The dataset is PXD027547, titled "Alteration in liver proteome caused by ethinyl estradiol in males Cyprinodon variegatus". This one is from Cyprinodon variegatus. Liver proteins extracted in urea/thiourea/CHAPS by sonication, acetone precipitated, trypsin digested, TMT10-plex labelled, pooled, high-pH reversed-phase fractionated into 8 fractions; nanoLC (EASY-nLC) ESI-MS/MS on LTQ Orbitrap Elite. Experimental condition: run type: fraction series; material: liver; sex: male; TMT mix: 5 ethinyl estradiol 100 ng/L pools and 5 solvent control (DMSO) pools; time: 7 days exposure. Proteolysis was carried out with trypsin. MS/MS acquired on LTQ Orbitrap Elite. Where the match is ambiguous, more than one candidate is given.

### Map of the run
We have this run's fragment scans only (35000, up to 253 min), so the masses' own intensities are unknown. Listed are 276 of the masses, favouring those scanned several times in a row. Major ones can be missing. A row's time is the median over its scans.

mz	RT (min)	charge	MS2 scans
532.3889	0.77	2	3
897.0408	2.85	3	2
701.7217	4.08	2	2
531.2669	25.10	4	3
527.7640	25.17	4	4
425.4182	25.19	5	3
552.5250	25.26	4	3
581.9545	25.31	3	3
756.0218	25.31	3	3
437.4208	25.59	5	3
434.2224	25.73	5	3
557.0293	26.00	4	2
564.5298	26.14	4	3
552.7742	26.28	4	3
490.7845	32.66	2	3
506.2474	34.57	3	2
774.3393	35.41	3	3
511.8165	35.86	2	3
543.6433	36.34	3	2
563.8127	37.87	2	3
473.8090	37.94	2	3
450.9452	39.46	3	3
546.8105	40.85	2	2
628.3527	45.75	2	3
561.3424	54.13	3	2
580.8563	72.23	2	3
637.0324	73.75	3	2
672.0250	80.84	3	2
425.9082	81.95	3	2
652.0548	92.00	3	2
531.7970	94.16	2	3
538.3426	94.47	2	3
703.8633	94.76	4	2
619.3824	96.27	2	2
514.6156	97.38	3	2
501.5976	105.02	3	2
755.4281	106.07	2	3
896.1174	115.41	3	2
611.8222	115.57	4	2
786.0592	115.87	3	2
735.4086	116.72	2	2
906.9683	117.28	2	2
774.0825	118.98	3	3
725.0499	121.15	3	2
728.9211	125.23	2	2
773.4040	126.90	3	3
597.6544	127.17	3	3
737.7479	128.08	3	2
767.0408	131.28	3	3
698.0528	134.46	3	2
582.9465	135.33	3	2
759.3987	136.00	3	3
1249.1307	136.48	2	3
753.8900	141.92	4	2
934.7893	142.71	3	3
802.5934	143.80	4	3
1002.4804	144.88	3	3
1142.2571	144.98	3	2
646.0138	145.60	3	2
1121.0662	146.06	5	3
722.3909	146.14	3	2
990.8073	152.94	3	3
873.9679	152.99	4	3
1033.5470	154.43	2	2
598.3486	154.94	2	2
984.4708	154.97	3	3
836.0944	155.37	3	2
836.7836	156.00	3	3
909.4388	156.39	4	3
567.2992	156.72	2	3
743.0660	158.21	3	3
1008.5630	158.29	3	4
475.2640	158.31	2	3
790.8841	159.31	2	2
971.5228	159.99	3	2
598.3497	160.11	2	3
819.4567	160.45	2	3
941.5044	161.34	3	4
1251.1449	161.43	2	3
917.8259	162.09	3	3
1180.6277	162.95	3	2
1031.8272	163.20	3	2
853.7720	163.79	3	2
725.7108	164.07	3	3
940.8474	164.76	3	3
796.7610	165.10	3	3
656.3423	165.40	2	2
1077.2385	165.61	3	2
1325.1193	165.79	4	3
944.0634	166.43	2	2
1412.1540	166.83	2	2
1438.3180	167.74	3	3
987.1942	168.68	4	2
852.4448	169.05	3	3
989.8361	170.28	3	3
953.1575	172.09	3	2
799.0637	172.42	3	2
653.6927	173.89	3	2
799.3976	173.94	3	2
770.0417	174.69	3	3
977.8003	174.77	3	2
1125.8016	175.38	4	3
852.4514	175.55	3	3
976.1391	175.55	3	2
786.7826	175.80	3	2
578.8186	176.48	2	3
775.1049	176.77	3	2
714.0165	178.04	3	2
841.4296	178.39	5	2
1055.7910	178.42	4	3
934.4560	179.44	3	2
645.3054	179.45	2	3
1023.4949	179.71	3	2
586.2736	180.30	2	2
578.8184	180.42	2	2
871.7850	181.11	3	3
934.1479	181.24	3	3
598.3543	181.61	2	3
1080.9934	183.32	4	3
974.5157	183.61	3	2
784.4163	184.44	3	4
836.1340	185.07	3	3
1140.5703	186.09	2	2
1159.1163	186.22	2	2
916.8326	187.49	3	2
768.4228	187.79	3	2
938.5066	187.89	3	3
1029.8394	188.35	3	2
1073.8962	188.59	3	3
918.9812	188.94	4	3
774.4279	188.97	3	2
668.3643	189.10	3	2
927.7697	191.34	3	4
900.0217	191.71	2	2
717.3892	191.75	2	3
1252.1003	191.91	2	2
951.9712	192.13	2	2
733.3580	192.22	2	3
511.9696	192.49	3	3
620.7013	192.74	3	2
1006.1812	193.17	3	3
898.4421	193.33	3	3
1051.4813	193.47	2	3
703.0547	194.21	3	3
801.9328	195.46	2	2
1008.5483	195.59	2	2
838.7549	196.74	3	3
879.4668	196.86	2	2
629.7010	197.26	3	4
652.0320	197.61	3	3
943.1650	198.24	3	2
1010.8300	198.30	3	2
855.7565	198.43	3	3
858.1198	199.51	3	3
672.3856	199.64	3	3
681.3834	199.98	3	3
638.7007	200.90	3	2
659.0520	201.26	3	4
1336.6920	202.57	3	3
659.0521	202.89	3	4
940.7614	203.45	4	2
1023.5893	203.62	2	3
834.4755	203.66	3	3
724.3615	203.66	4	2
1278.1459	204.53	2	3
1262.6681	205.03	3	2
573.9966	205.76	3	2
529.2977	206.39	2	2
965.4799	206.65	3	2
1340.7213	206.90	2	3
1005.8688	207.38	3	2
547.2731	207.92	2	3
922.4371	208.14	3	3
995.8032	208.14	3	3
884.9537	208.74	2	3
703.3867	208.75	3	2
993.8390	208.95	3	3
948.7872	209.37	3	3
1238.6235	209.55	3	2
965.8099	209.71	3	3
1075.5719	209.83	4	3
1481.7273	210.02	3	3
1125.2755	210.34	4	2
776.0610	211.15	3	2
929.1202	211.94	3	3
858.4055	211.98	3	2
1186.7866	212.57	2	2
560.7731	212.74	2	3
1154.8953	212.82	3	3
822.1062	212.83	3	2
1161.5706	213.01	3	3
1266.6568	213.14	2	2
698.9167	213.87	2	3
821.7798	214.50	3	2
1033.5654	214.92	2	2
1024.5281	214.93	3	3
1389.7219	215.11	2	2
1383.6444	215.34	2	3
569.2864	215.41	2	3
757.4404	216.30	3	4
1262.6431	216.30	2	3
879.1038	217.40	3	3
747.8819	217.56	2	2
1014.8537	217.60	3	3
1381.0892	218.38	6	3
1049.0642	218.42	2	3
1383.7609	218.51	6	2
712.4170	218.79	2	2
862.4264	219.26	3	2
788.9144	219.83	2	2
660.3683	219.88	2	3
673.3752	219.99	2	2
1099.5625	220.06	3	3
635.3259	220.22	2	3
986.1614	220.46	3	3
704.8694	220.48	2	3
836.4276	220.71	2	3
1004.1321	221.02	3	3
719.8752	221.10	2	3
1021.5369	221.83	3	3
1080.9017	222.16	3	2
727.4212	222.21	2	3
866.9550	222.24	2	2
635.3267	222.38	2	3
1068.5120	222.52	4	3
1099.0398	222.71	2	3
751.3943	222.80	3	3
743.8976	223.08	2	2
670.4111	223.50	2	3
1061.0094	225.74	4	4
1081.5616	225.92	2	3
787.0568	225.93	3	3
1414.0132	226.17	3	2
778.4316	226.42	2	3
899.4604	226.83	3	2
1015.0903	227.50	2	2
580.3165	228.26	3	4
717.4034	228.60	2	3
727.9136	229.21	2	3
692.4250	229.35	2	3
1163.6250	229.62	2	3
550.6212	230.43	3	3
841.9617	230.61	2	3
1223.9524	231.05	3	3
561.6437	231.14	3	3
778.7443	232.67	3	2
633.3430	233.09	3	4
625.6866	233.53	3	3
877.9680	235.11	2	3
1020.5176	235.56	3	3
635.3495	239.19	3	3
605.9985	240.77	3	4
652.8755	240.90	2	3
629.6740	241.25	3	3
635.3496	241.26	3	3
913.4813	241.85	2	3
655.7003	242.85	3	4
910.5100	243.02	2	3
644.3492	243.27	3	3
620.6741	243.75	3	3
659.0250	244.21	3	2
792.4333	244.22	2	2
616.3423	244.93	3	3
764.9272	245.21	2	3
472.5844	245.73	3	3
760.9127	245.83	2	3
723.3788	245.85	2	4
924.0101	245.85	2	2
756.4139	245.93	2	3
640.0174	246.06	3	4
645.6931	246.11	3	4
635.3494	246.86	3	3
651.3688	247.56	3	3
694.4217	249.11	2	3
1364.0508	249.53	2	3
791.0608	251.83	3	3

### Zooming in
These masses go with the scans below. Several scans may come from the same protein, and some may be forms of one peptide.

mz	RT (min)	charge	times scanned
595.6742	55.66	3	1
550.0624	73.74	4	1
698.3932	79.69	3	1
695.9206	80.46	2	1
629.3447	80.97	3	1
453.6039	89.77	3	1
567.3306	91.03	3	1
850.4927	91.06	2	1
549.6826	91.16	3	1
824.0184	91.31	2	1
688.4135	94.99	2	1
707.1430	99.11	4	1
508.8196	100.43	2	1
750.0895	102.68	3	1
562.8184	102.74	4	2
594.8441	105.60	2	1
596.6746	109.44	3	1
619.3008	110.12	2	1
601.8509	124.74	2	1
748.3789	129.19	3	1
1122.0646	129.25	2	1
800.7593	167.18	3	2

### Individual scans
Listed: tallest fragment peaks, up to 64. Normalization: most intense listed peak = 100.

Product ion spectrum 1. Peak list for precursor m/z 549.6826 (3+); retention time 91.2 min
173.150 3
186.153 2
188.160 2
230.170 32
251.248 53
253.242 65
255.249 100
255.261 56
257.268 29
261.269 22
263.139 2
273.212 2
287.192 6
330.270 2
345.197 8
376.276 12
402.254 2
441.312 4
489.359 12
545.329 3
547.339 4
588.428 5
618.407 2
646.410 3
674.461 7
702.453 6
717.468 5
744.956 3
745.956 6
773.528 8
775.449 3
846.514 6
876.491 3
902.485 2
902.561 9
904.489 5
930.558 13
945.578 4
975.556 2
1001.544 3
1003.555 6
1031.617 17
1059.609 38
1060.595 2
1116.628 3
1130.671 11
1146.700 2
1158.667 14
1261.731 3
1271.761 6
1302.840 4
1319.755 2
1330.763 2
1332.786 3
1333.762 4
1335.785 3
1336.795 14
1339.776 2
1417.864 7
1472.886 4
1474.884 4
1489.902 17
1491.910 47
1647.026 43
Ion assignments: y1 at 376.276; y2 at 489.359; y3 at 588.428; y4 at 717.468; y5 at 846.514; y6 at 945.578; y7 at 1302.840; b1 at 345.197; b2 at 702.453; b4 at 930.558; b5 at 1059.609; b6 at 1158.667; b7 at 1271.761; a2 at 674.461; a3 at 773.528; a5 at 1031.617; precursor at 1647.026; intact tag at 230.170
Match: [TMT6plex]-DK[TMT6plex]VEEVLK[TMT6plex]
Probability correct: 0.99
Source protein: Transketolase (A0A3Q2CQS2)

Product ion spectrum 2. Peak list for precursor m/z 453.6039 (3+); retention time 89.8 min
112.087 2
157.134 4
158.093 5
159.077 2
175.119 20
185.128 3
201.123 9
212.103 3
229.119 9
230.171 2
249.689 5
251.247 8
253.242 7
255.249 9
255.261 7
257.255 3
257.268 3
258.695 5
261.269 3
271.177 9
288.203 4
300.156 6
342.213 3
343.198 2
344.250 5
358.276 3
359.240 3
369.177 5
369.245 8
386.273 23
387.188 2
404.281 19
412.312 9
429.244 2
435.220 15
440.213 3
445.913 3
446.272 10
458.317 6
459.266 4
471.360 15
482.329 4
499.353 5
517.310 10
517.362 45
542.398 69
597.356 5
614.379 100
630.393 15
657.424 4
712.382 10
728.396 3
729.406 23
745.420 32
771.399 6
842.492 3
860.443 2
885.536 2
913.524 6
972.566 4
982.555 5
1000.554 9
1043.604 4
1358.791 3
Ion assignments: y1 at 175.119; y2 at 288.203; y3 at 359.240; y4 at 446.272; y5 at 517.310; y6 at 630.393; y7 at 745.420; y8 at 860.443; b1 at 386.273; b2 at 499.353; b3 at 614.379; b4 at 729.406; b5 at 842.492; b6 at 913.524; b7 at 1000.554; y1-NH3 at 158.093; y2-NH3 at 271.177; y3-NH3 at 342.213; y4-NH3 at 429.244; y7-NH3 at 728.396; b2-NH3 at 482.329; b3-NH3 at 597.356; b4-NH3 at 712.382; b7-H2O at 982.555; a1 at 358.276; a2 at 471.360; a6 at 885.536; a7 at 972.566; precursor at 1358.791; internal LA-CO at 157.134; internal AS at 159.077; internal LA at 185.128; internal LN[Deamidated]-CO at 201.123; internal LN[Deamidated] at 229.119; internal DLA at 300.156; internal LASA at 343.198; internal DLAS at 387.188; imm R-NH3 at 112.087; intact tag at 230.171
Match: [TMT6plex]-RLN[Deamidated]DLASAIR
Probability correct: 0.99
Source protein: Cytochrome c oxidase subunit 5A, mitochondrial (A0A3Q2C6Y1)

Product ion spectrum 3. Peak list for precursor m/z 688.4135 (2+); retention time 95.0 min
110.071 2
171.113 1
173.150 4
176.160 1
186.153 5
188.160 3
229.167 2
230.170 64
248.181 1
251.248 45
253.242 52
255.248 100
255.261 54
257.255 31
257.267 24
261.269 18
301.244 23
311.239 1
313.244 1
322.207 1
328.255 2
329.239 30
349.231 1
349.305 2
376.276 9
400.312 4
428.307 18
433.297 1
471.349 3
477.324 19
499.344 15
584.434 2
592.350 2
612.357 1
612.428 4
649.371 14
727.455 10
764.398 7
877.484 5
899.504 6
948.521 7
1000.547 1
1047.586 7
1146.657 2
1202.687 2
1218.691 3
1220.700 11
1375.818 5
Ion assignments: y1 at 376.276; y2 at 477.324; y3 at 592.350; y4 at 649.371; y5 at 764.398; y6 at 877.484; y7 at 948.521; y8 at 1047.586; b1 at 329.239; b2 at 428.307; b3 at 499.344; b4 at 612.428; b5 at 727.455; b7 at 899.504; b8 at 1000.547; a1 at 301.244; a2 at 400.312; a3 at 471.349; a4 at 584.434; precursor at 1375.818; intact tag at 230.170
Match: [TMT6plex]-VVALDGDTK[TMT6plex]
Probability correct: 0.99
Source protein: Transketolase (A0A3Q2CQS2)

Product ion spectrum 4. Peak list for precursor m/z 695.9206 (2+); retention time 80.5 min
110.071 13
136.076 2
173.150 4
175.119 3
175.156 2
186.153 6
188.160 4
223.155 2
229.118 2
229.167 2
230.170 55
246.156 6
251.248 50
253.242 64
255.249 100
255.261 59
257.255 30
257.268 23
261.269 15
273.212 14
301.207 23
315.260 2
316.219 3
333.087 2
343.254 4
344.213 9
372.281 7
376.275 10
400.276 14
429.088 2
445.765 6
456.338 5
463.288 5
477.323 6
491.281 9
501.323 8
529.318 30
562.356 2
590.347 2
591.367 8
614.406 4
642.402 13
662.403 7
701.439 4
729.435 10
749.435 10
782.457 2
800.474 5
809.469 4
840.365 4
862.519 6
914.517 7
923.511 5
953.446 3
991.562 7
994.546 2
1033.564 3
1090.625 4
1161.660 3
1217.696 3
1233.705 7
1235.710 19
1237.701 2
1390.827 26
Ion assignments: y1 at 376.275; y2 at 477.323; y3 at 591.367; y4 at 662.403; y5 at 749.435; y6 at 862.519; y7 at 991.562; y8 at 1090.625; b1 at 301.207; b2 at 400.276; b3 at 529.318; b4 at 642.402; b5 at 729.435; b6 at 800.474; b7 at 914.517; b6-H2O at 782.457; a1 at 273.212; a2 at 372.281; a3 at 501.323; a4 at 614.406; a5 at 701.439; precursor at 1390.827; intact tag at 230.170
Match: [TMT6plex]-AVELSANTK[TMT6plex]
Probability correct: 0.99
Source protein: Transketolase (A0A3Q2CQS2)

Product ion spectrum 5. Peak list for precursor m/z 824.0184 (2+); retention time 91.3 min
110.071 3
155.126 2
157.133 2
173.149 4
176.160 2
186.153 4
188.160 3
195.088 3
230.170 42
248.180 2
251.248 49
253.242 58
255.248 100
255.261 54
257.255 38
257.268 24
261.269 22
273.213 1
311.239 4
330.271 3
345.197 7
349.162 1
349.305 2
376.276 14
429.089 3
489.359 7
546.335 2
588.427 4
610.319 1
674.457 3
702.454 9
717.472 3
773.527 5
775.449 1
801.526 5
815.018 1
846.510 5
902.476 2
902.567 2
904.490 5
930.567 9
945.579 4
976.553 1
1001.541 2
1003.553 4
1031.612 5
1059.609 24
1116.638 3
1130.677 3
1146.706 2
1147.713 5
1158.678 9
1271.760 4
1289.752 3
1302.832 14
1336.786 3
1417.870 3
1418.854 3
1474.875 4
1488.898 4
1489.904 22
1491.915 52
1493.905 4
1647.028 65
The same neutral mass as scan 1, in a different charge state and at about the same time. Recurring here: that scan's b7, y1, y2, y3, y4, y5, y6 and y7.
Ion assignments: y1 at 376.276; y2 at 489.359; y3 at 588.427; y4 at 717.472; y5 at 846.510; y6 at 945.579; y7 at 1302.832; b1 at 345.197; b2 at 702.454; b3 at 801.526; b4 at 930.567; b5 at 1059.609; b6 at 1158.678; b7 at 1271.760; a2 at 674.457; a3 at 773.527; a4 at 902.567; a5 at 1031.612; a6 at 1130.677; precursor-H2O 2+ at 815.018; precursor at 1647.028; intact tag at 230.170
Match: [TMT6plex]-DK[TMT6plex]VEEVLK[TMT6plex]
Probability correct: 0.99
Source protein: Transketolase (A0A3Q2CQS2)

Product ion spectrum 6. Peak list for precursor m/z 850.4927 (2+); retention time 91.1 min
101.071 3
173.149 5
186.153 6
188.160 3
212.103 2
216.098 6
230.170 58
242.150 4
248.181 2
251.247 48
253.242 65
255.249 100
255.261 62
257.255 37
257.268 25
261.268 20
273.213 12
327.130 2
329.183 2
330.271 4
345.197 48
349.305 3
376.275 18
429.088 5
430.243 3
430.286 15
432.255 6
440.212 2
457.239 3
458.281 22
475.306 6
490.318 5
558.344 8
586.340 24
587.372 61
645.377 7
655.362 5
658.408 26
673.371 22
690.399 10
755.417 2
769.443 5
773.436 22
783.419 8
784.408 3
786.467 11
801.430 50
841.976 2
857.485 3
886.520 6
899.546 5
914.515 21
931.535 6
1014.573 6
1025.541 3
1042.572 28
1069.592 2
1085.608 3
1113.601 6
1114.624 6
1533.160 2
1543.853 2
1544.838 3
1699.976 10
Ion assignments: y1 at 376.275; y2 at 490.318; y3 at 587.372; y4 at 658.408; y5 at 786.467; y6 at 899.546; b1 at 345.197; b2 at 458.281; b3 at 586.340; b4 at 673.371; b5 at 801.430; b6 at 914.515; b7 at 1042.572; b8 at 1113.601; y5-NH3 at 769.443; b4-H2O at 655.362; b5-H2O at 783.419; b5-NH3 at 784.408; b7-NH3 at 1025.541; a2 at 430.286; a3 at 558.344; a4 at 645.377; a5 at 773.436; a6 at 886.520; a7 at 1014.573; a8 at 1085.608; precursor-NH3 2+ at 841.976; precursor at 1699.976; internal PN at 212.103; internal QS at 216.098; internal LQ at 242.150; internal LQS at 329.183; internal LQSQ at 457.239; imm Q at 101.071; intact tag at 230.170
Match: [TMT6plex]-DLQSQIQAPNK[TMT6plex]
Probability correct: 0.99
Source protein: Transketolase (A0A3Q2CQS2)

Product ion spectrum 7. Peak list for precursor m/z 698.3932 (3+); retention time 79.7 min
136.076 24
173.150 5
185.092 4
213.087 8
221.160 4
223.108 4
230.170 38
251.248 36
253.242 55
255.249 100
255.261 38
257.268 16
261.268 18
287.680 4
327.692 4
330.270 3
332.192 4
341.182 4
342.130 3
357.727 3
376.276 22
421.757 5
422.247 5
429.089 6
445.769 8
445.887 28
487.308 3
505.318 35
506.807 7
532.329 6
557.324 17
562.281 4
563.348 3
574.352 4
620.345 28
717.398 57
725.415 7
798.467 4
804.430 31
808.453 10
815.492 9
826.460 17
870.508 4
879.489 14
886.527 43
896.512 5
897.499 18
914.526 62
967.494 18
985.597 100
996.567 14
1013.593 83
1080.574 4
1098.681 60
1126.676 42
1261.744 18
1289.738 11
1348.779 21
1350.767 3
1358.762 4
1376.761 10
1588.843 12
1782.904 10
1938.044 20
Ion assignments: y1 at 376.276; y2 at 505.318; y3 at 620.345; y4 at 717.398; y5 at 804.430; y6 at 967.494; y7 at 1080.574; b3 at 574.352; b3 2+ at 287.680; b6 2+ at 422.247; b7 at 914.526; b8 at 1013.593; b9 at 1126.676; b10 at 1289.738; b11 at 1376.761; b13 at 1588.843; y2-H2O at 487.308; b3-NH3 at 557.324; b4-NH3 2+ at 327.692; b5-NH3 at 725.415; b6-NH3 at 826.460; b7-H2O at 896.512; b7-NH3 at 897.499; b8-NH3 at 996.567; b11-H2O at 1358.762; a7 at 886.527; a8 at 985.597; a9 at 1098.681; a10 at 1261.744; a11 at 1348.779; internal SP at 185.092; internal PD at 213.087; internal PATA at 341.182; internal PDE at 342.130; imm Y at 136.076; intact tag at 230.170
Match: [TMT6plex]-TSRPATAVIYSPDEK[TMT6plex]
Probability correct: 0.99
Source protein: Transketolase (A0A3Q2CQS2)

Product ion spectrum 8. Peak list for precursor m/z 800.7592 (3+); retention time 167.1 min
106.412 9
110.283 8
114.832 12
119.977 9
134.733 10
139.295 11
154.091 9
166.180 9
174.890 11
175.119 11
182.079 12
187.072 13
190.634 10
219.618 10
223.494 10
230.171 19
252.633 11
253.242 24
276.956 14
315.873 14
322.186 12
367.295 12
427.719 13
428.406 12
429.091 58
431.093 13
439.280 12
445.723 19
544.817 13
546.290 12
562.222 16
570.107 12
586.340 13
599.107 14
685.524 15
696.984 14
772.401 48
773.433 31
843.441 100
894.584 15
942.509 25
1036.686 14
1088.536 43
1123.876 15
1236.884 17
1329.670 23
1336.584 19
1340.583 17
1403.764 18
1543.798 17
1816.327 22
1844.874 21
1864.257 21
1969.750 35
Ion assignments: y1 at 175.119; y7 at 773.433; y10 at 1088.536; b4 at 586.340; b6 at 772.401; b7 at 843.441; b8 at 942.509; intact tag at 230.171
Match: [TMT6plex]-EGGLGEAVLSAVGEEPGIMVTR
Probability correct: 0.90
Source protein: Transketolase (A0A3Q2CQS2)

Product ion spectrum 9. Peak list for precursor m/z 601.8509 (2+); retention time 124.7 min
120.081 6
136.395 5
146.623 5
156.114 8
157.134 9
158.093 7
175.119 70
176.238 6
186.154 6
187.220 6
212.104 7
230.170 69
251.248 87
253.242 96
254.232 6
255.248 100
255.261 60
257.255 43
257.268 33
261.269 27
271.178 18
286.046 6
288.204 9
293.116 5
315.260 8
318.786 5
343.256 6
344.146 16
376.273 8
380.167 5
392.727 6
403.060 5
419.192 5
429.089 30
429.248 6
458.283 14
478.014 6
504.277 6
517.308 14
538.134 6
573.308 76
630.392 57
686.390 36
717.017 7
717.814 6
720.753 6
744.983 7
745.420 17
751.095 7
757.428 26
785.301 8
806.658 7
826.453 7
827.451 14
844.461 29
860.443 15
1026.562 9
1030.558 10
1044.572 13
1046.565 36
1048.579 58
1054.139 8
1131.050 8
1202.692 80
Against scan 2, this peptide measures about 156.10 Da lighter. The peaks in common include scan 2's y1, y2, y5, y6, y7 and y8. Moved by the same mass: that scan's b2 to 343.256 (b1 here), b3 to 458.283 (b2 here), b4 to 573.308 (b3 here), b5 to 686.390 (b4 here), b6 to 757.428 (b5 here).
Ion assignments: y1 at 175.119; y2 at 288.204; y5 at 517.308; y6 at 630.392; y7 at 745.420; y8 at 860.443; b1 at 343.256; b2 at 458.283; b3 at 573.308; b4 at 686.390; b5 at 757.428; b6 at 844.461; y1-NH3 at 158.093; y2-NH3 at 271.178; y4-NH3 at 429.248; b6-H2O at 826.453; a1 at 315.260; precursor at 1202.692; internal N[Deamidated]DL at 344.146; intact tag at 230.170
Match: [TMT6plex]-LN[Deamidated]DLASAIR
Probability correct: 0.99
Source protein: Cytochrome c oxidase subunit 5A, mitochondrial (A0A3Q2C6Y1)

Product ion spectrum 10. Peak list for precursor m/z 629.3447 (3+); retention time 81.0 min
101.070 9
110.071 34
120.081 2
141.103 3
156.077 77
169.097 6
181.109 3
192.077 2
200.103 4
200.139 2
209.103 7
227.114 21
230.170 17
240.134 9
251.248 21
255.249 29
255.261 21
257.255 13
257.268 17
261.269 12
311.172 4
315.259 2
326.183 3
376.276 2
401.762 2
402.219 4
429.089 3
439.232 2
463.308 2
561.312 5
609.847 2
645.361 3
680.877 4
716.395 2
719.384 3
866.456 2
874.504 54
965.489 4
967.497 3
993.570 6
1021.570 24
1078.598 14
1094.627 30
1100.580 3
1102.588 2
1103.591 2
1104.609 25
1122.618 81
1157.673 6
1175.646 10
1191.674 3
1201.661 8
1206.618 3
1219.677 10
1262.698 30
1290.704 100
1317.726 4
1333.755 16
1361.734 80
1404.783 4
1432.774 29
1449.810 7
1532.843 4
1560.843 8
Ion assignments: y1 at 156.077; y2 at 227.114; y3 at 326.183; b2 at 402.219; b4 at 874.504; b5 at 1021.570; b6 at 1122.618; b7 at 1219.677; b8 at 1290.704; b9 at 1361.734; b10 at 1432.774; b11 at 1560.843; y2-H2O at 209.103; b6-H2O at 1104.609; b7-H2O at 1201.661; a5 at 993.570; a6 at 1094.627; a7 at 1191.674; a9 at 1333.755; a10 at 1404.783; a11 at 1532.843; internal PA-CO at 141.103; internal PA at 169.097; internal AQ at 200.103; internal PAA at 240.134; internal PAAA at 311.172; internal PAAAQ at 439.232; imm Q at 101.070; imm H at 110.071; imm F at 120.081; intact tag at 230.170
Match: [TMT6plex]-GDK[TMT6plex]DFTPAAAQVAH
Probability correct: 0.99
Source protein: Death-associated protein (A0A3Q2CCU6)

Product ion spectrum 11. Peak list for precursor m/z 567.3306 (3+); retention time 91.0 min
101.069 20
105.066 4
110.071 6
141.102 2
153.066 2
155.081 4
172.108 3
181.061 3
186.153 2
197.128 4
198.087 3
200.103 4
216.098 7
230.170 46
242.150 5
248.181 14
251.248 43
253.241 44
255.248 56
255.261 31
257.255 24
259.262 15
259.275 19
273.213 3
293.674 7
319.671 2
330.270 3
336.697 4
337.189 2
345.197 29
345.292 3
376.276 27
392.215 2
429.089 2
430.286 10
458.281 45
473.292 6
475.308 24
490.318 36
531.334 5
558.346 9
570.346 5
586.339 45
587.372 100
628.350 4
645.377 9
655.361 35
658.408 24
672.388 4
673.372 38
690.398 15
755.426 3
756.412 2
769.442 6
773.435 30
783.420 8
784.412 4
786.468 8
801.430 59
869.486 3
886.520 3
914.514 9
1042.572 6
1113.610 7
Same neutral mass as scan 6, at another charge and at about the same time. Recurring here: that scan's b6, b7, b8, y1, y2, y3, y4 and y5.
Ion assignments: y1 at 376.276; y2 at 490.318; y3 at 587.372; y4 at 658.408; y5 at 786.468; b1 at 345.197; b2 at 458.281; b3 at 586.339; b4 at 673.372; b5 at 801.430; b6 at 914.514; b7 at 1042.572; b8 at 1113.610; y2-NH3 at 473.292; y3-NH3 at 570.346; y5-NH3 at 769.442; b4-H2O at 655.361; b5-H2O at 783.420; a2 at 430.286; a3 at 558.346; a4 at 645.377; a5 at 773.435; a6 at 886.520; internal QA-CO at 172.108; internal QS-H2O at 198.087; internal QA at 200.103; internal QS at 216.098; internal LQ at 242.150; imm Q at 101.069; intact tag at 230.170
Match: [TMT6plex]-DLQSQIQAPNK[TMT6plex]
Probability correct: 0.99
Source protein: Transketolase (A0A3Q2CQS2)

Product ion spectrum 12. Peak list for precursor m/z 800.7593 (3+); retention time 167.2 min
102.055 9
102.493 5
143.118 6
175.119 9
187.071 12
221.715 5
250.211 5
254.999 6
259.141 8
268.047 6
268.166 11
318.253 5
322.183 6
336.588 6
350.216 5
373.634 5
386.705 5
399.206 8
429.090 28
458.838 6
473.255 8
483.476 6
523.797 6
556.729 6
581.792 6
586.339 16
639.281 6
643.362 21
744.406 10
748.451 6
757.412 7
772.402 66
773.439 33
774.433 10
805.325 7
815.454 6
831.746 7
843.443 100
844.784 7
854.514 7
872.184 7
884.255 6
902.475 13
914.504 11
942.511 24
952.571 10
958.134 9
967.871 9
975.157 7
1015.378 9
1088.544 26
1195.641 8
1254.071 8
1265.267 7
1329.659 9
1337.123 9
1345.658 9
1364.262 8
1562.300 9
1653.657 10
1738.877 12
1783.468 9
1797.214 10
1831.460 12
The same precursor as scan 8 and at about the same time. Shared peaks include scan 8's b4, b6, b7, b8, y1, y7 and y10.
Ion assignments: y1 at 175.119; y7 at 773.439; y8 at 902.475; y10 at 1088.544; b3 at 473.255; b4 at 586.339; b5 at 643.362; b6 at 772.402; b7 at 843.443; b8 at 942.511; y2-NH3 at 259.141; b11-H2O at 1195.641; a6 at 744.406; internal GE at 187.071; internal PGI at 268.166; internal PGIM at 399.206; imm E at 102.055
Match: [TMT6plex]-EGGLGEAVLSAVGEEPGIMVTR
Probability correct: 0.99
Source protein: Transketolase (A0A3Q2CQS2)

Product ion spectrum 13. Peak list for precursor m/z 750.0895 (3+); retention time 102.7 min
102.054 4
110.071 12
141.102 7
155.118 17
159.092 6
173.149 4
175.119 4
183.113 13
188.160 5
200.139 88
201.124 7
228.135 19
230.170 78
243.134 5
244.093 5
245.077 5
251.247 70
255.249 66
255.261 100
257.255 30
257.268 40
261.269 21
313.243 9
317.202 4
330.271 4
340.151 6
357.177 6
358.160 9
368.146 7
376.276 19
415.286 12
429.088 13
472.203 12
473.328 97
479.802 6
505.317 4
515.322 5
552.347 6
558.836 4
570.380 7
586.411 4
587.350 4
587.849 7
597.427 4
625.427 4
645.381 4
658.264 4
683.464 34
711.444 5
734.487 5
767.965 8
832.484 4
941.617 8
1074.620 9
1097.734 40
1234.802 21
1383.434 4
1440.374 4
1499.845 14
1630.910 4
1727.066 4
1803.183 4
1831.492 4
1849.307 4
Ion assignments: y1 at 376.276; y2 at 473.328; y3 at 586.411; y4 at 683.464; y6 at 1097.734; y7 at 1234.802; y9 2+ at 767.965; y10 2+ at 832.484; b2 at 228.135; b3 at 357.177; b4 at 472.203; b3-NH3 at 340.151; a2 at 200.139; internal IED at 358.160; internal HGK[TMT6plex] at 552.347; internal GK[TMT6plex]PI at 625.427; imm E at 102.054; imm H at 110.071; imm W at 159.092; intact tag at 230.170
Match: NIEDLENWHGK[TMT6plex]PIPK[TMT6plex]
Probability correct: 0.99
Source protein: Transketolase (A0A3Q2CQS2)

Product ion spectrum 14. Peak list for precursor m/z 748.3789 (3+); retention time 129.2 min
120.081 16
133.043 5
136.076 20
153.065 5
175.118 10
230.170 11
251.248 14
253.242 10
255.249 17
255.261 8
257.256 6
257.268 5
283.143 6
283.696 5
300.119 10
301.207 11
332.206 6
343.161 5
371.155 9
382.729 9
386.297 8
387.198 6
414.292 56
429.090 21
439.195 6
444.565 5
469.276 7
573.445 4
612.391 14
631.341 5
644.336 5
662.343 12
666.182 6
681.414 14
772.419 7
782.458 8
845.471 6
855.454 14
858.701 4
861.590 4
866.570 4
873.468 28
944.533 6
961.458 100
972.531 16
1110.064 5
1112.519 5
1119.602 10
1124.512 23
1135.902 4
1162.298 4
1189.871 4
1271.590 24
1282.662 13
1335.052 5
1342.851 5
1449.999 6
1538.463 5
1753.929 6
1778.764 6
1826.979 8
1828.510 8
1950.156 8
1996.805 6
Ion assignments: y1 at 175.118; y6 at 662.343; y9 at 961.458; y10 at 1124.512; y11 at 1271.590; b1 at 301.207; b2 at 414.292; b4 at 612.391; b5 at 772.419; b6 at 873.468; b7 at 972.531; b8 at 1119.602; b9 at 1282.662; y3-H2O at 387.198; y6-H2O at 644.336; b6-H2O at 855.454; a2 at 386.297; a6 at 845.471; a7 at 944.533; internal PSD at 300.119; internal PSDA at 371.155; imm F at 120.081; imm C(cam) at 133.043; imm Y at 136.076; intact tag at 230.170
Match: [TMT6plex]-AIPTC[Carbamidomethyl]TVFYPSDAVSTER
Probability correct: 0.99
Source protein: Transketolase (A0A3Q2CQS2)

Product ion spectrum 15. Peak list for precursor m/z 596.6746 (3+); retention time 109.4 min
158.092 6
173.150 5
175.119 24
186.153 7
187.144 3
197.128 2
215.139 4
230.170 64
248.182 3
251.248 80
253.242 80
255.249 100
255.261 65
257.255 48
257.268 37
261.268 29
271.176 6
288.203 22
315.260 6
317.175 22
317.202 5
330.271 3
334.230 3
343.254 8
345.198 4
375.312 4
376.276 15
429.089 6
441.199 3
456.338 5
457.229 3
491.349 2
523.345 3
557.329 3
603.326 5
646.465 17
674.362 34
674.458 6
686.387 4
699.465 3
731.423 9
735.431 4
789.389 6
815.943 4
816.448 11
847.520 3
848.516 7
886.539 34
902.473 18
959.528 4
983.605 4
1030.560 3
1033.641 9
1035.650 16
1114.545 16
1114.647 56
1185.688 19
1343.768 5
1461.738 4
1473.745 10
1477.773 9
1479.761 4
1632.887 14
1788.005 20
Ion assignments: y1 at 175.119; y2 at 288.203; y4 at 603.326; y5 at 674.362; y6 at 789.389; y7 at 902.473; y9 at 1114.545; b1 at 317.202; b2 at 674.458; b4 at 886.539; b6 at 1114.647; b7 at 1185.688; b8 2+ at 686.387; y1-NH3 at 158.092; y2-NH3 at 271.176; a2 at 646.465; precursor at 1788.005; internal PDID at 441.199; intact tag at 230.170
Match: [TMT6plex]-SK[TMT6plex]PDIDAWELR
Probability correct: 0.99
Source protein: Cytochrome c oxidase subunit 5A, mitochondrial (A0A3Q2C6Y1)

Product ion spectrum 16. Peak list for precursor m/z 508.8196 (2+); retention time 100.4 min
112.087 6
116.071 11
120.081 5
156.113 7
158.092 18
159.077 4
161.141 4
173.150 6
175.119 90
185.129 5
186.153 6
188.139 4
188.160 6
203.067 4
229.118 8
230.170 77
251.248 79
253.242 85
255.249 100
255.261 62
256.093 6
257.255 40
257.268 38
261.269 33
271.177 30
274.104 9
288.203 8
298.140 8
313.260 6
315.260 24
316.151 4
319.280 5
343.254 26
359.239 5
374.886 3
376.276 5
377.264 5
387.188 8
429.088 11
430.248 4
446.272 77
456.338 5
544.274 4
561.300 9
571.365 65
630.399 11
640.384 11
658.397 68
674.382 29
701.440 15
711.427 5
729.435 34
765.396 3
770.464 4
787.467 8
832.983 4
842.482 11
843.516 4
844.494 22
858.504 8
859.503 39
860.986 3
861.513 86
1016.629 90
Ion assignments: y1 at 175.119; y2 at 288.203; y3 at 359.239; y4 at 446.272; y5 at 561.300; y6 at 674.382; b1 at 343.254; b2 at 456.338; b3 at 571.365; b4 at 658.397; b5 at 729.435; y1-NH3 at 158.092; y2-NH3 at 271.177; y5-NH3 at 544.274; b4-H2O at 640.384; b5-H2O at 711.427; a1 at 315.260; a4 at 630.399; a5 at 701.440; precursor at 1016.629; internal DSA-H2O at 256.093; internal DSA at 274.104; internal LDS-H2O at 298.140; internal LDS at 316.151; internal LDSA at 387.188; imm R-NH3 at 112.087; intact tag at 230.170
Match: [TMT6plex]-ILDSALR
Probability correct: 0.95
Source protein: Cytochrome c oxidase subunit 5A, mitochondrial (A0A3Q2C6Y1)

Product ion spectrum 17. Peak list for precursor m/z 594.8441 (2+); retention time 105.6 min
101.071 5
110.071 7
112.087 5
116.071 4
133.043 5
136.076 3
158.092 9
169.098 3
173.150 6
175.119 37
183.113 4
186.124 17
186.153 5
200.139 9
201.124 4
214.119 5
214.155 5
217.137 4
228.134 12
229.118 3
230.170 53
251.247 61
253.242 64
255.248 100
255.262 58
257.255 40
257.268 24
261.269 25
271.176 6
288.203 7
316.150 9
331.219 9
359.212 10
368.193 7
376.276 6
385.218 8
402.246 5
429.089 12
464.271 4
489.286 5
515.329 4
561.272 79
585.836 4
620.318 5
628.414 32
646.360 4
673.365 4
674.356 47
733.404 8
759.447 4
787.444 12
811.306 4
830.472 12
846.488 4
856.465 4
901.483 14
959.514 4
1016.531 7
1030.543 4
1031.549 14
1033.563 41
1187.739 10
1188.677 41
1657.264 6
Ion assignments: y1 at 175.119; y2 at 288.203; y3 at 402.246; y4 at 515.329; y5 at 628.414; y7 at 830.472; b1 at 359.212; b3 at 561.272; b4 at 674.356; b5 at 787.444; b6 at 901.483; y1-NH3 at 158.092; y2-NH3 at 271.176; y3-NH3 at 385.218; a1 at 331.219; a4 at 646.360; a5 at 759.447; precursor-H2O 2+ at 585.836; precursor at 1188.677; internal SDL at 316.150; imm R-NH3 at 112.087; intact tag at 230.170
Match: [TMT6plex]-ESDLLNLR
Probability correct: 0.99
Source protein: Transketolase (A0A3Q2CQS2)

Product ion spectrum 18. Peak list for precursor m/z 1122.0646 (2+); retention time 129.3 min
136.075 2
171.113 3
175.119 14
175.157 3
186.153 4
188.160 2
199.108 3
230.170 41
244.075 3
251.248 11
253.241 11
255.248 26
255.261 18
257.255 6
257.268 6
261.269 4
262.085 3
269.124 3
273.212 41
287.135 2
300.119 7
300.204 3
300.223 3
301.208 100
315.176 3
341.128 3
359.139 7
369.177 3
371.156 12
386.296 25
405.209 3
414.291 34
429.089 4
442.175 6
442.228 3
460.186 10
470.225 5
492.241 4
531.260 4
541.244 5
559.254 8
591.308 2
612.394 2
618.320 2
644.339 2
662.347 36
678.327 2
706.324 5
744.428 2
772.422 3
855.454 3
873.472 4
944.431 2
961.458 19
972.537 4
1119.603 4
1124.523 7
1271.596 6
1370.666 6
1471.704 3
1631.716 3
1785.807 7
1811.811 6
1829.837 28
Same neutral mass as scan 14, at another charge and at about the same time. The peaks in common include that scan's b6, b7, b8, y1, y6, y9, y10 and y11.
Ion assignments: y1 at 175.119; y3 at 405.209; y4 at 492.241; y5 at 591.308; y6 at 662.347; y9 at 961.458; y10 at 1124.523; y11 at 1271.596; y12 at 1370.666; y13 at 1471.704; y16 at 1829.837; b1 at 301.208; b2 at 414.291; b4 at 612.394; b5 at 772.422; b6 at 873.472; b7 at 972.537; b8 at 1119.603; y2-NH3 at 287.135; y6-H2O at 644.339; y9-NH3 at 944.431; y16-H2O at 1811.811; b6-H2O at 855.454; a1 at 273.212; a2 at 386.296; a5 at 744.428; internal AV at 171.113; internal PT at 199.108; internal TC[Carbamidomethyl]-H2O at 244.075; internal TC[Carbamidomethyl] at 262.085; internal PSD at 300.119; internal PTC[Carbamidomethyl]-H2O at 341.128; internal PTC[Carbamidomethyl] at 359.139; internal PSDA at 371.156; internal PTC[Carbamidomethyl]T at 460.186; internal PSDAV at 470.225; internal PTC[Carbamidomethyl]TV at 559.254; internal PTC[Carbamidomethyl]TVF at 706.324; imm Y at 136.075; intact tag at 230.170
Match: [TMT6plex]-AIPTC[Carbamidomethyl]TVFYPSDAVSTER
Probability correct: 0.99
Source protein: Transketolase (A0A3Q2CQS2)

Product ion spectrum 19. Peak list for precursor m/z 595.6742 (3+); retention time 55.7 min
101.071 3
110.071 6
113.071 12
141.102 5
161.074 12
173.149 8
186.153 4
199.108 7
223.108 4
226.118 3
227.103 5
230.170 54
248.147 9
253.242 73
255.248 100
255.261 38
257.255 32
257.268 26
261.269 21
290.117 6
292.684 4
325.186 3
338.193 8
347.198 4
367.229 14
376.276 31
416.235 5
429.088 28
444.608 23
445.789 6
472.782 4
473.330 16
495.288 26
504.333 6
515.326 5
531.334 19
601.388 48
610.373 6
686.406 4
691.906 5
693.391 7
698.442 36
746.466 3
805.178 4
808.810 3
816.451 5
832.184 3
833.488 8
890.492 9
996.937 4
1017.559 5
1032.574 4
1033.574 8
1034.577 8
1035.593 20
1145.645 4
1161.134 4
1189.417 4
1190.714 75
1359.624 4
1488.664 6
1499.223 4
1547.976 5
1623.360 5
Ion assignments: y1 at 376.276; y2 at 504.333; y3 at 601.388; y4 at 698.442; b1 at 367.229; b2 at 495.288; b2 2+ at 248.147; b4 at 693.391; b4 2+ at 347.198; y3-NH3 2+ at 292.684; b4-H2O 2+ at 338.193; imm Q at 101.071; imm H at 110.071; intact tag at 230.170
Match: [TMT6plex]-HQPTPAPEPPQK[TMT6plex]
Probability correct: 0.99
Source protein: Death-associated protein (A0A3Q2CCU6)

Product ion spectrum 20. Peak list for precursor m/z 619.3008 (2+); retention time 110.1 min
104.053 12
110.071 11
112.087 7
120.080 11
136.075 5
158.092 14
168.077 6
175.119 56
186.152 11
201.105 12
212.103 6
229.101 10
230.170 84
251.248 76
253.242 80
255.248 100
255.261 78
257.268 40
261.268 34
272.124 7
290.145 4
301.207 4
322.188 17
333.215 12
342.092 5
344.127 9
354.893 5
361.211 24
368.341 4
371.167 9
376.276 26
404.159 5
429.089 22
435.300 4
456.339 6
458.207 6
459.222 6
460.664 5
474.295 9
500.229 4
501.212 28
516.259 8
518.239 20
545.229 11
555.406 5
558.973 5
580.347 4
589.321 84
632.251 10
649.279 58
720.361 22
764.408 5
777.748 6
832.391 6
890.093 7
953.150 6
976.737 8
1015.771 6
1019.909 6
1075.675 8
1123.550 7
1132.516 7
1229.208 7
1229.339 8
Ion assignments: y1 at 175.119; y2 at 290.145; y4 at 518.239; y5 at 649.279; b1 at 361.211; b2 at 474.295; b3 at 589.321; b4 at 720.361; y1-NH3 at 158.092; y3-NH3 at 404.159; y4-H2O at 500.229; y4-NH3 at 501.212; y5-NH3 at 632.251; a1 at 333.215; internal DMP at 344.127; imm M at 104.053; imm R-NH3 at 112.087; intact tag at 230.170
Match: [TMT6plex]-MIDMPMDR
Probability correct: 0.99
Source protein: RNA binding protein S1, serine-rich domain (A0A3Q2CTB4)

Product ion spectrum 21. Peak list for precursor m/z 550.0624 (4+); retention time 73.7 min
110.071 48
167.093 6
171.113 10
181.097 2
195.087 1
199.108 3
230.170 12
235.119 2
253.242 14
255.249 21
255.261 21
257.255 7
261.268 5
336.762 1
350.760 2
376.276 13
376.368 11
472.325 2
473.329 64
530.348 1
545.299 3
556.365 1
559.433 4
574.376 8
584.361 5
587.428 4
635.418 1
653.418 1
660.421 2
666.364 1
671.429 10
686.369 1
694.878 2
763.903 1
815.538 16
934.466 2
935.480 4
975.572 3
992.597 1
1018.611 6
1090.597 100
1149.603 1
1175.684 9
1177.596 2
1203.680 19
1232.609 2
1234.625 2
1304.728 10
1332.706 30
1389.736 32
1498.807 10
Ion assignments: y1 at 376.276; y2 at 473.329; y3 at 574.376; y4 at 671.429; b1 at 587.428; b2 2+ at 350.760; b3 at 815.538; b4 at 975.572; b5 at 1090.597; b6 at 1203.680; b8 at 1389.736; b9 2+ at 763.903; y3-H2O at 556.365; y4-H2O at 653.418; b8-H2O 2+ at 686.369; a1 at 559.433; a6 at 1175.684; internal GH-CO at 167.093; internal PT-CO at 171.113; internal PT-H2O at 181.097; internal GH at 195.087; internal PT at 199.108; internal HP at 235.119; imm H at 110.071; intact tag at 230.170
Match: [TMT6plex]-K[TMT6plex]IDC[Carbamidomethyl]DLEGHPTPK[TMT6plex]
Probability correct: 0.99
Source protein: Transketolase (A0A3Q2CQS2)

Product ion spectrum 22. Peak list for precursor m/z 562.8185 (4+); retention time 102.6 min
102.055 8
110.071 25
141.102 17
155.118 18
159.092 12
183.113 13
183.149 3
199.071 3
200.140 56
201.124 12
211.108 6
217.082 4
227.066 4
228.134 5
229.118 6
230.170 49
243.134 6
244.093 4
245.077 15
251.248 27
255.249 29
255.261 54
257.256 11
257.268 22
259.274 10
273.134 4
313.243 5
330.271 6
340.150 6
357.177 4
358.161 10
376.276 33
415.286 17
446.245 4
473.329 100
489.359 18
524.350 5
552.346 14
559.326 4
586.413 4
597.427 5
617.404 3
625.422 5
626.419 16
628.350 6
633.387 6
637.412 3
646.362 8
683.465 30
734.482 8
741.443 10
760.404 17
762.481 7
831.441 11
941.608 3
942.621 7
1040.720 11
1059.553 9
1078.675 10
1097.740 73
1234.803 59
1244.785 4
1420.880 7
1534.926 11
The same neutral mass as scan 13, in a different charge state and at about the same time. The peaks in common include that scan's b2, b3, y1, y2, y3, y4, y6 and y7.
Ion assignments: y1 at 376.276; y2 at 473.329; y3 at 586.413; y4 at 683.465; y5 at 1040.720; y6 at 1097.740; y7 at 1234.803; y8 at 1420.880; y9 at 1534.926; b2 at 228.134; b3 at 357.177; b2-NH3 at 211.108; b3-NH3 at 340.150; a2 at 200.140; internal DL-CO at 201.124; internal ED-CO at 217.082; internal ED-H2O at 227.066; internal DL at 229.118; internal IE at 243.134; internal EN at 244.093; internal ED at 245.077; internal IED at 358.161; internal GK[TMT6plex] at 415.286; internal HGK[TMT6plex] at 552.346; internal GK[TMT6plex]PI at 625.422; imm E at 102.055; imm H at 110.071; imm W at 159.092; intact tag at 230.170
Match: NIEDLENWHGK[TMT6plex]PIPK[TMT6plex]
Probability correct: 0.99
Source protein: Transketolase (A0A3Q2CQS2)

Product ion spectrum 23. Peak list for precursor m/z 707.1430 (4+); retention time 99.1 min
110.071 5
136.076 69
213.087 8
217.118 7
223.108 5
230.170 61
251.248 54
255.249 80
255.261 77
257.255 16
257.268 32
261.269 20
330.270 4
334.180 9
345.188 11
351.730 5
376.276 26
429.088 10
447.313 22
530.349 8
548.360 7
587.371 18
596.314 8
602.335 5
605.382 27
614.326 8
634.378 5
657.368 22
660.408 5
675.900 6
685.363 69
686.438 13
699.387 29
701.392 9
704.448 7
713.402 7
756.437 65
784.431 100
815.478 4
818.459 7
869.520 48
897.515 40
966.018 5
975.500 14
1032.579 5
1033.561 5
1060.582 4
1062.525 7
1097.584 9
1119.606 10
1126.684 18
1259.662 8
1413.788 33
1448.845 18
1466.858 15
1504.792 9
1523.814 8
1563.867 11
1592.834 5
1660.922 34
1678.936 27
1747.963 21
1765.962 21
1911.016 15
Ion assignments: y1 at 376.276; y2 at 447.313; y3 at 548.360; y4 at 605.382; y5 at 704.448; y9 at 1466.858; y11 at 1678.936; y12 at 1765.962; b3 at 345.188; b6 at 614.326; b7 at 685.363; b8 at 784.431; b9 at 897.515; b10 at 1060.582; y3-H2O at 530.349; y4-H2O at 587.371; y5-H2O at 686.438; y6-H2O at 815.478; y8-H2O 2+ at 660.408; y9-H2O at 1448.845; y10-H2O at 1563.867; y11-H2O at 1660.922; y12-H2O at 1747.963; y13-H2O at 1911.016; b6-H2O at 596.314; b7-H2O 2+ at 334.180; a7 at 657.368; a8 at 756.437; a9 at 869.520; a10 at 1032.579; internal PD at 213.087; internal DEK[TMT6plex] at 602.335; internal EK[TMT6plex]F at 634.378; internal PDEK[TMT6plex] at 699.387; internal PDEK[TMT6plex]FE at 975.500; imm Y at 136.076; intact tag at 230.170
Match: TSRPATAVIYSPDEK[TMT6plex]FEVGTAK[TMT6plex]
Probability correct: 0.99
Source protein: Transketolase (A0A3Q2CQS2)

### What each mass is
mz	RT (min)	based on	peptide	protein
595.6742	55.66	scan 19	[TMT6plex]-HQPTPAPEPPQK[TMT6plex]	Death-associated protein (A0A3Q2CCU6)
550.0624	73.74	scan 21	[TMT6plex]-K[TMT6plex]IDC[Carbamidomethyl]DLEGHPTPK[TMT6plex]	Transketolase (A0A3Q2CQS2)
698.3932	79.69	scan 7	[TMT6plex]-TSRPATAVIYSPDEK[TMT6plex]	Transketolase (A0A3Q2CQS2)
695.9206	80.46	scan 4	[TMT6plex]-AVELSANTK[TMT6plex]	Transketolase (A0A3Q2CQS2)
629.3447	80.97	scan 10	[TMT6plex]-GDK[TMT6plex]DFTPAAAQVAH	Death-associated protein (A0A3Q2CCU6)
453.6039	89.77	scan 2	[TMT6plex]-RLN[Deamidated]DLASAIR	Cytochrome c oxidase subunit 5A, mitochondrial (A0A3Q2C6Y1)
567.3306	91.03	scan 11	[TMT6plex]-DLQSQIQAPNK[TMT6plex]	Transketolase (A0A3Q2CQS2)
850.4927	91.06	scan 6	[TMT6plex]-DLQSQIQAPNK[TMT6plex]	Transketolase (A0A3Q2CQS2)
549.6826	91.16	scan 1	[TMT6plex]-DK[TMT6plex]VEEVLK[TMT6plex]	Transketolase (A0A3Q2CQS2)
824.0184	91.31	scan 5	[TMT6plex]-DK[TMT6plex]VEEVLK[TMT6plex]	Transketolase (A0A3Q2CQS2)
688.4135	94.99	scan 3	[TMT6plex]-VVALDGDTK[TMT6plex]	Transketolase (A0A3Q2CQS2)
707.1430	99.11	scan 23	TSRPATAVIYSPDEK[TMT6plex]FEVGTAK[TMT6plex]	Transketolase (A0A3Q2CQS2)
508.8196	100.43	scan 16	[TMT6plex]-ILDSALR	Cytochrome c oxidase subunit 5A, mitochondrial (A0A3Q2C6Y1)
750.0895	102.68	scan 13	NIEDLENWHGK[TMT6plex]PIPK[TMT6plex]	Transketolase (A0A3Q2CQS2)
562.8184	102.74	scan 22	NIEDLENWHGK[TMT6plex]PIPK[TMT6plex]	Transketolase (A0A3Q2CQS2)
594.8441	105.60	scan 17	[TMT6plex]-ESDLLNLR	Transketolase (A0A3Q2CQS2)
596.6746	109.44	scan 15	[TMT6plex]-SK[TMT6plex]PDIDAWELR	Cytochrome c oxidase subunit 5A, mitochondrial (A0A3Q2C6Y1)
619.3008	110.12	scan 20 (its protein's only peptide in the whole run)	[TMT6plex]-MIDMPMDR	RNA binding protein S1, serine-rich domain (A0A3Q2CTB4) (rests on one peptide)
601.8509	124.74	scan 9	[TMT6plex]-LN[Deamidated]DLASAIR	Cytochrome c oxidase subunit 5A, mitochondrial (A0A3Q2C6Y1)
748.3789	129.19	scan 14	[TMT6plex]-AIPTC[Carbamidomethyl]TVFYPSDAVSTER	Transketolase (A0A3Q2CQS2)
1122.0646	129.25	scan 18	[TMT6plex]-AIPTC[Carbamidomethyl]TVFYPSDAVSTER	Transketolase (A0A3Q2CQS2)
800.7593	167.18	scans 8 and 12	[TMT6plex]-EGGLGEAVLSAVGEEPGIMVTR	Transketolase (A0A3Q2CQS2)

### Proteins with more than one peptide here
- Scans 1, 3, 4, 5, 6, 7, 8, 11, 12, 13, 14, 17, 18, 21, 22 and 23: 11 peptides of Transketolase (A0A3Q2CQS2). These scans cover residues 94-114, 253-286, 339-347, 443-469, 476-497 and 569-590 of its 626 residues.
- Scans 2, 9, 15 and 16: 4 peptides of Cytochrome c oxidase subunit 5A, mitochondrial (A0A3Q2C6Y1). These scans cover residues 52-62, 79-85 and 89-98 of its 141 residues.
- Scans 10 and 19: 2 peptides of Death-associated protein (A0A3Q2CCU6). These scans cover residues 30-41 and 67-80 of its 105 residues.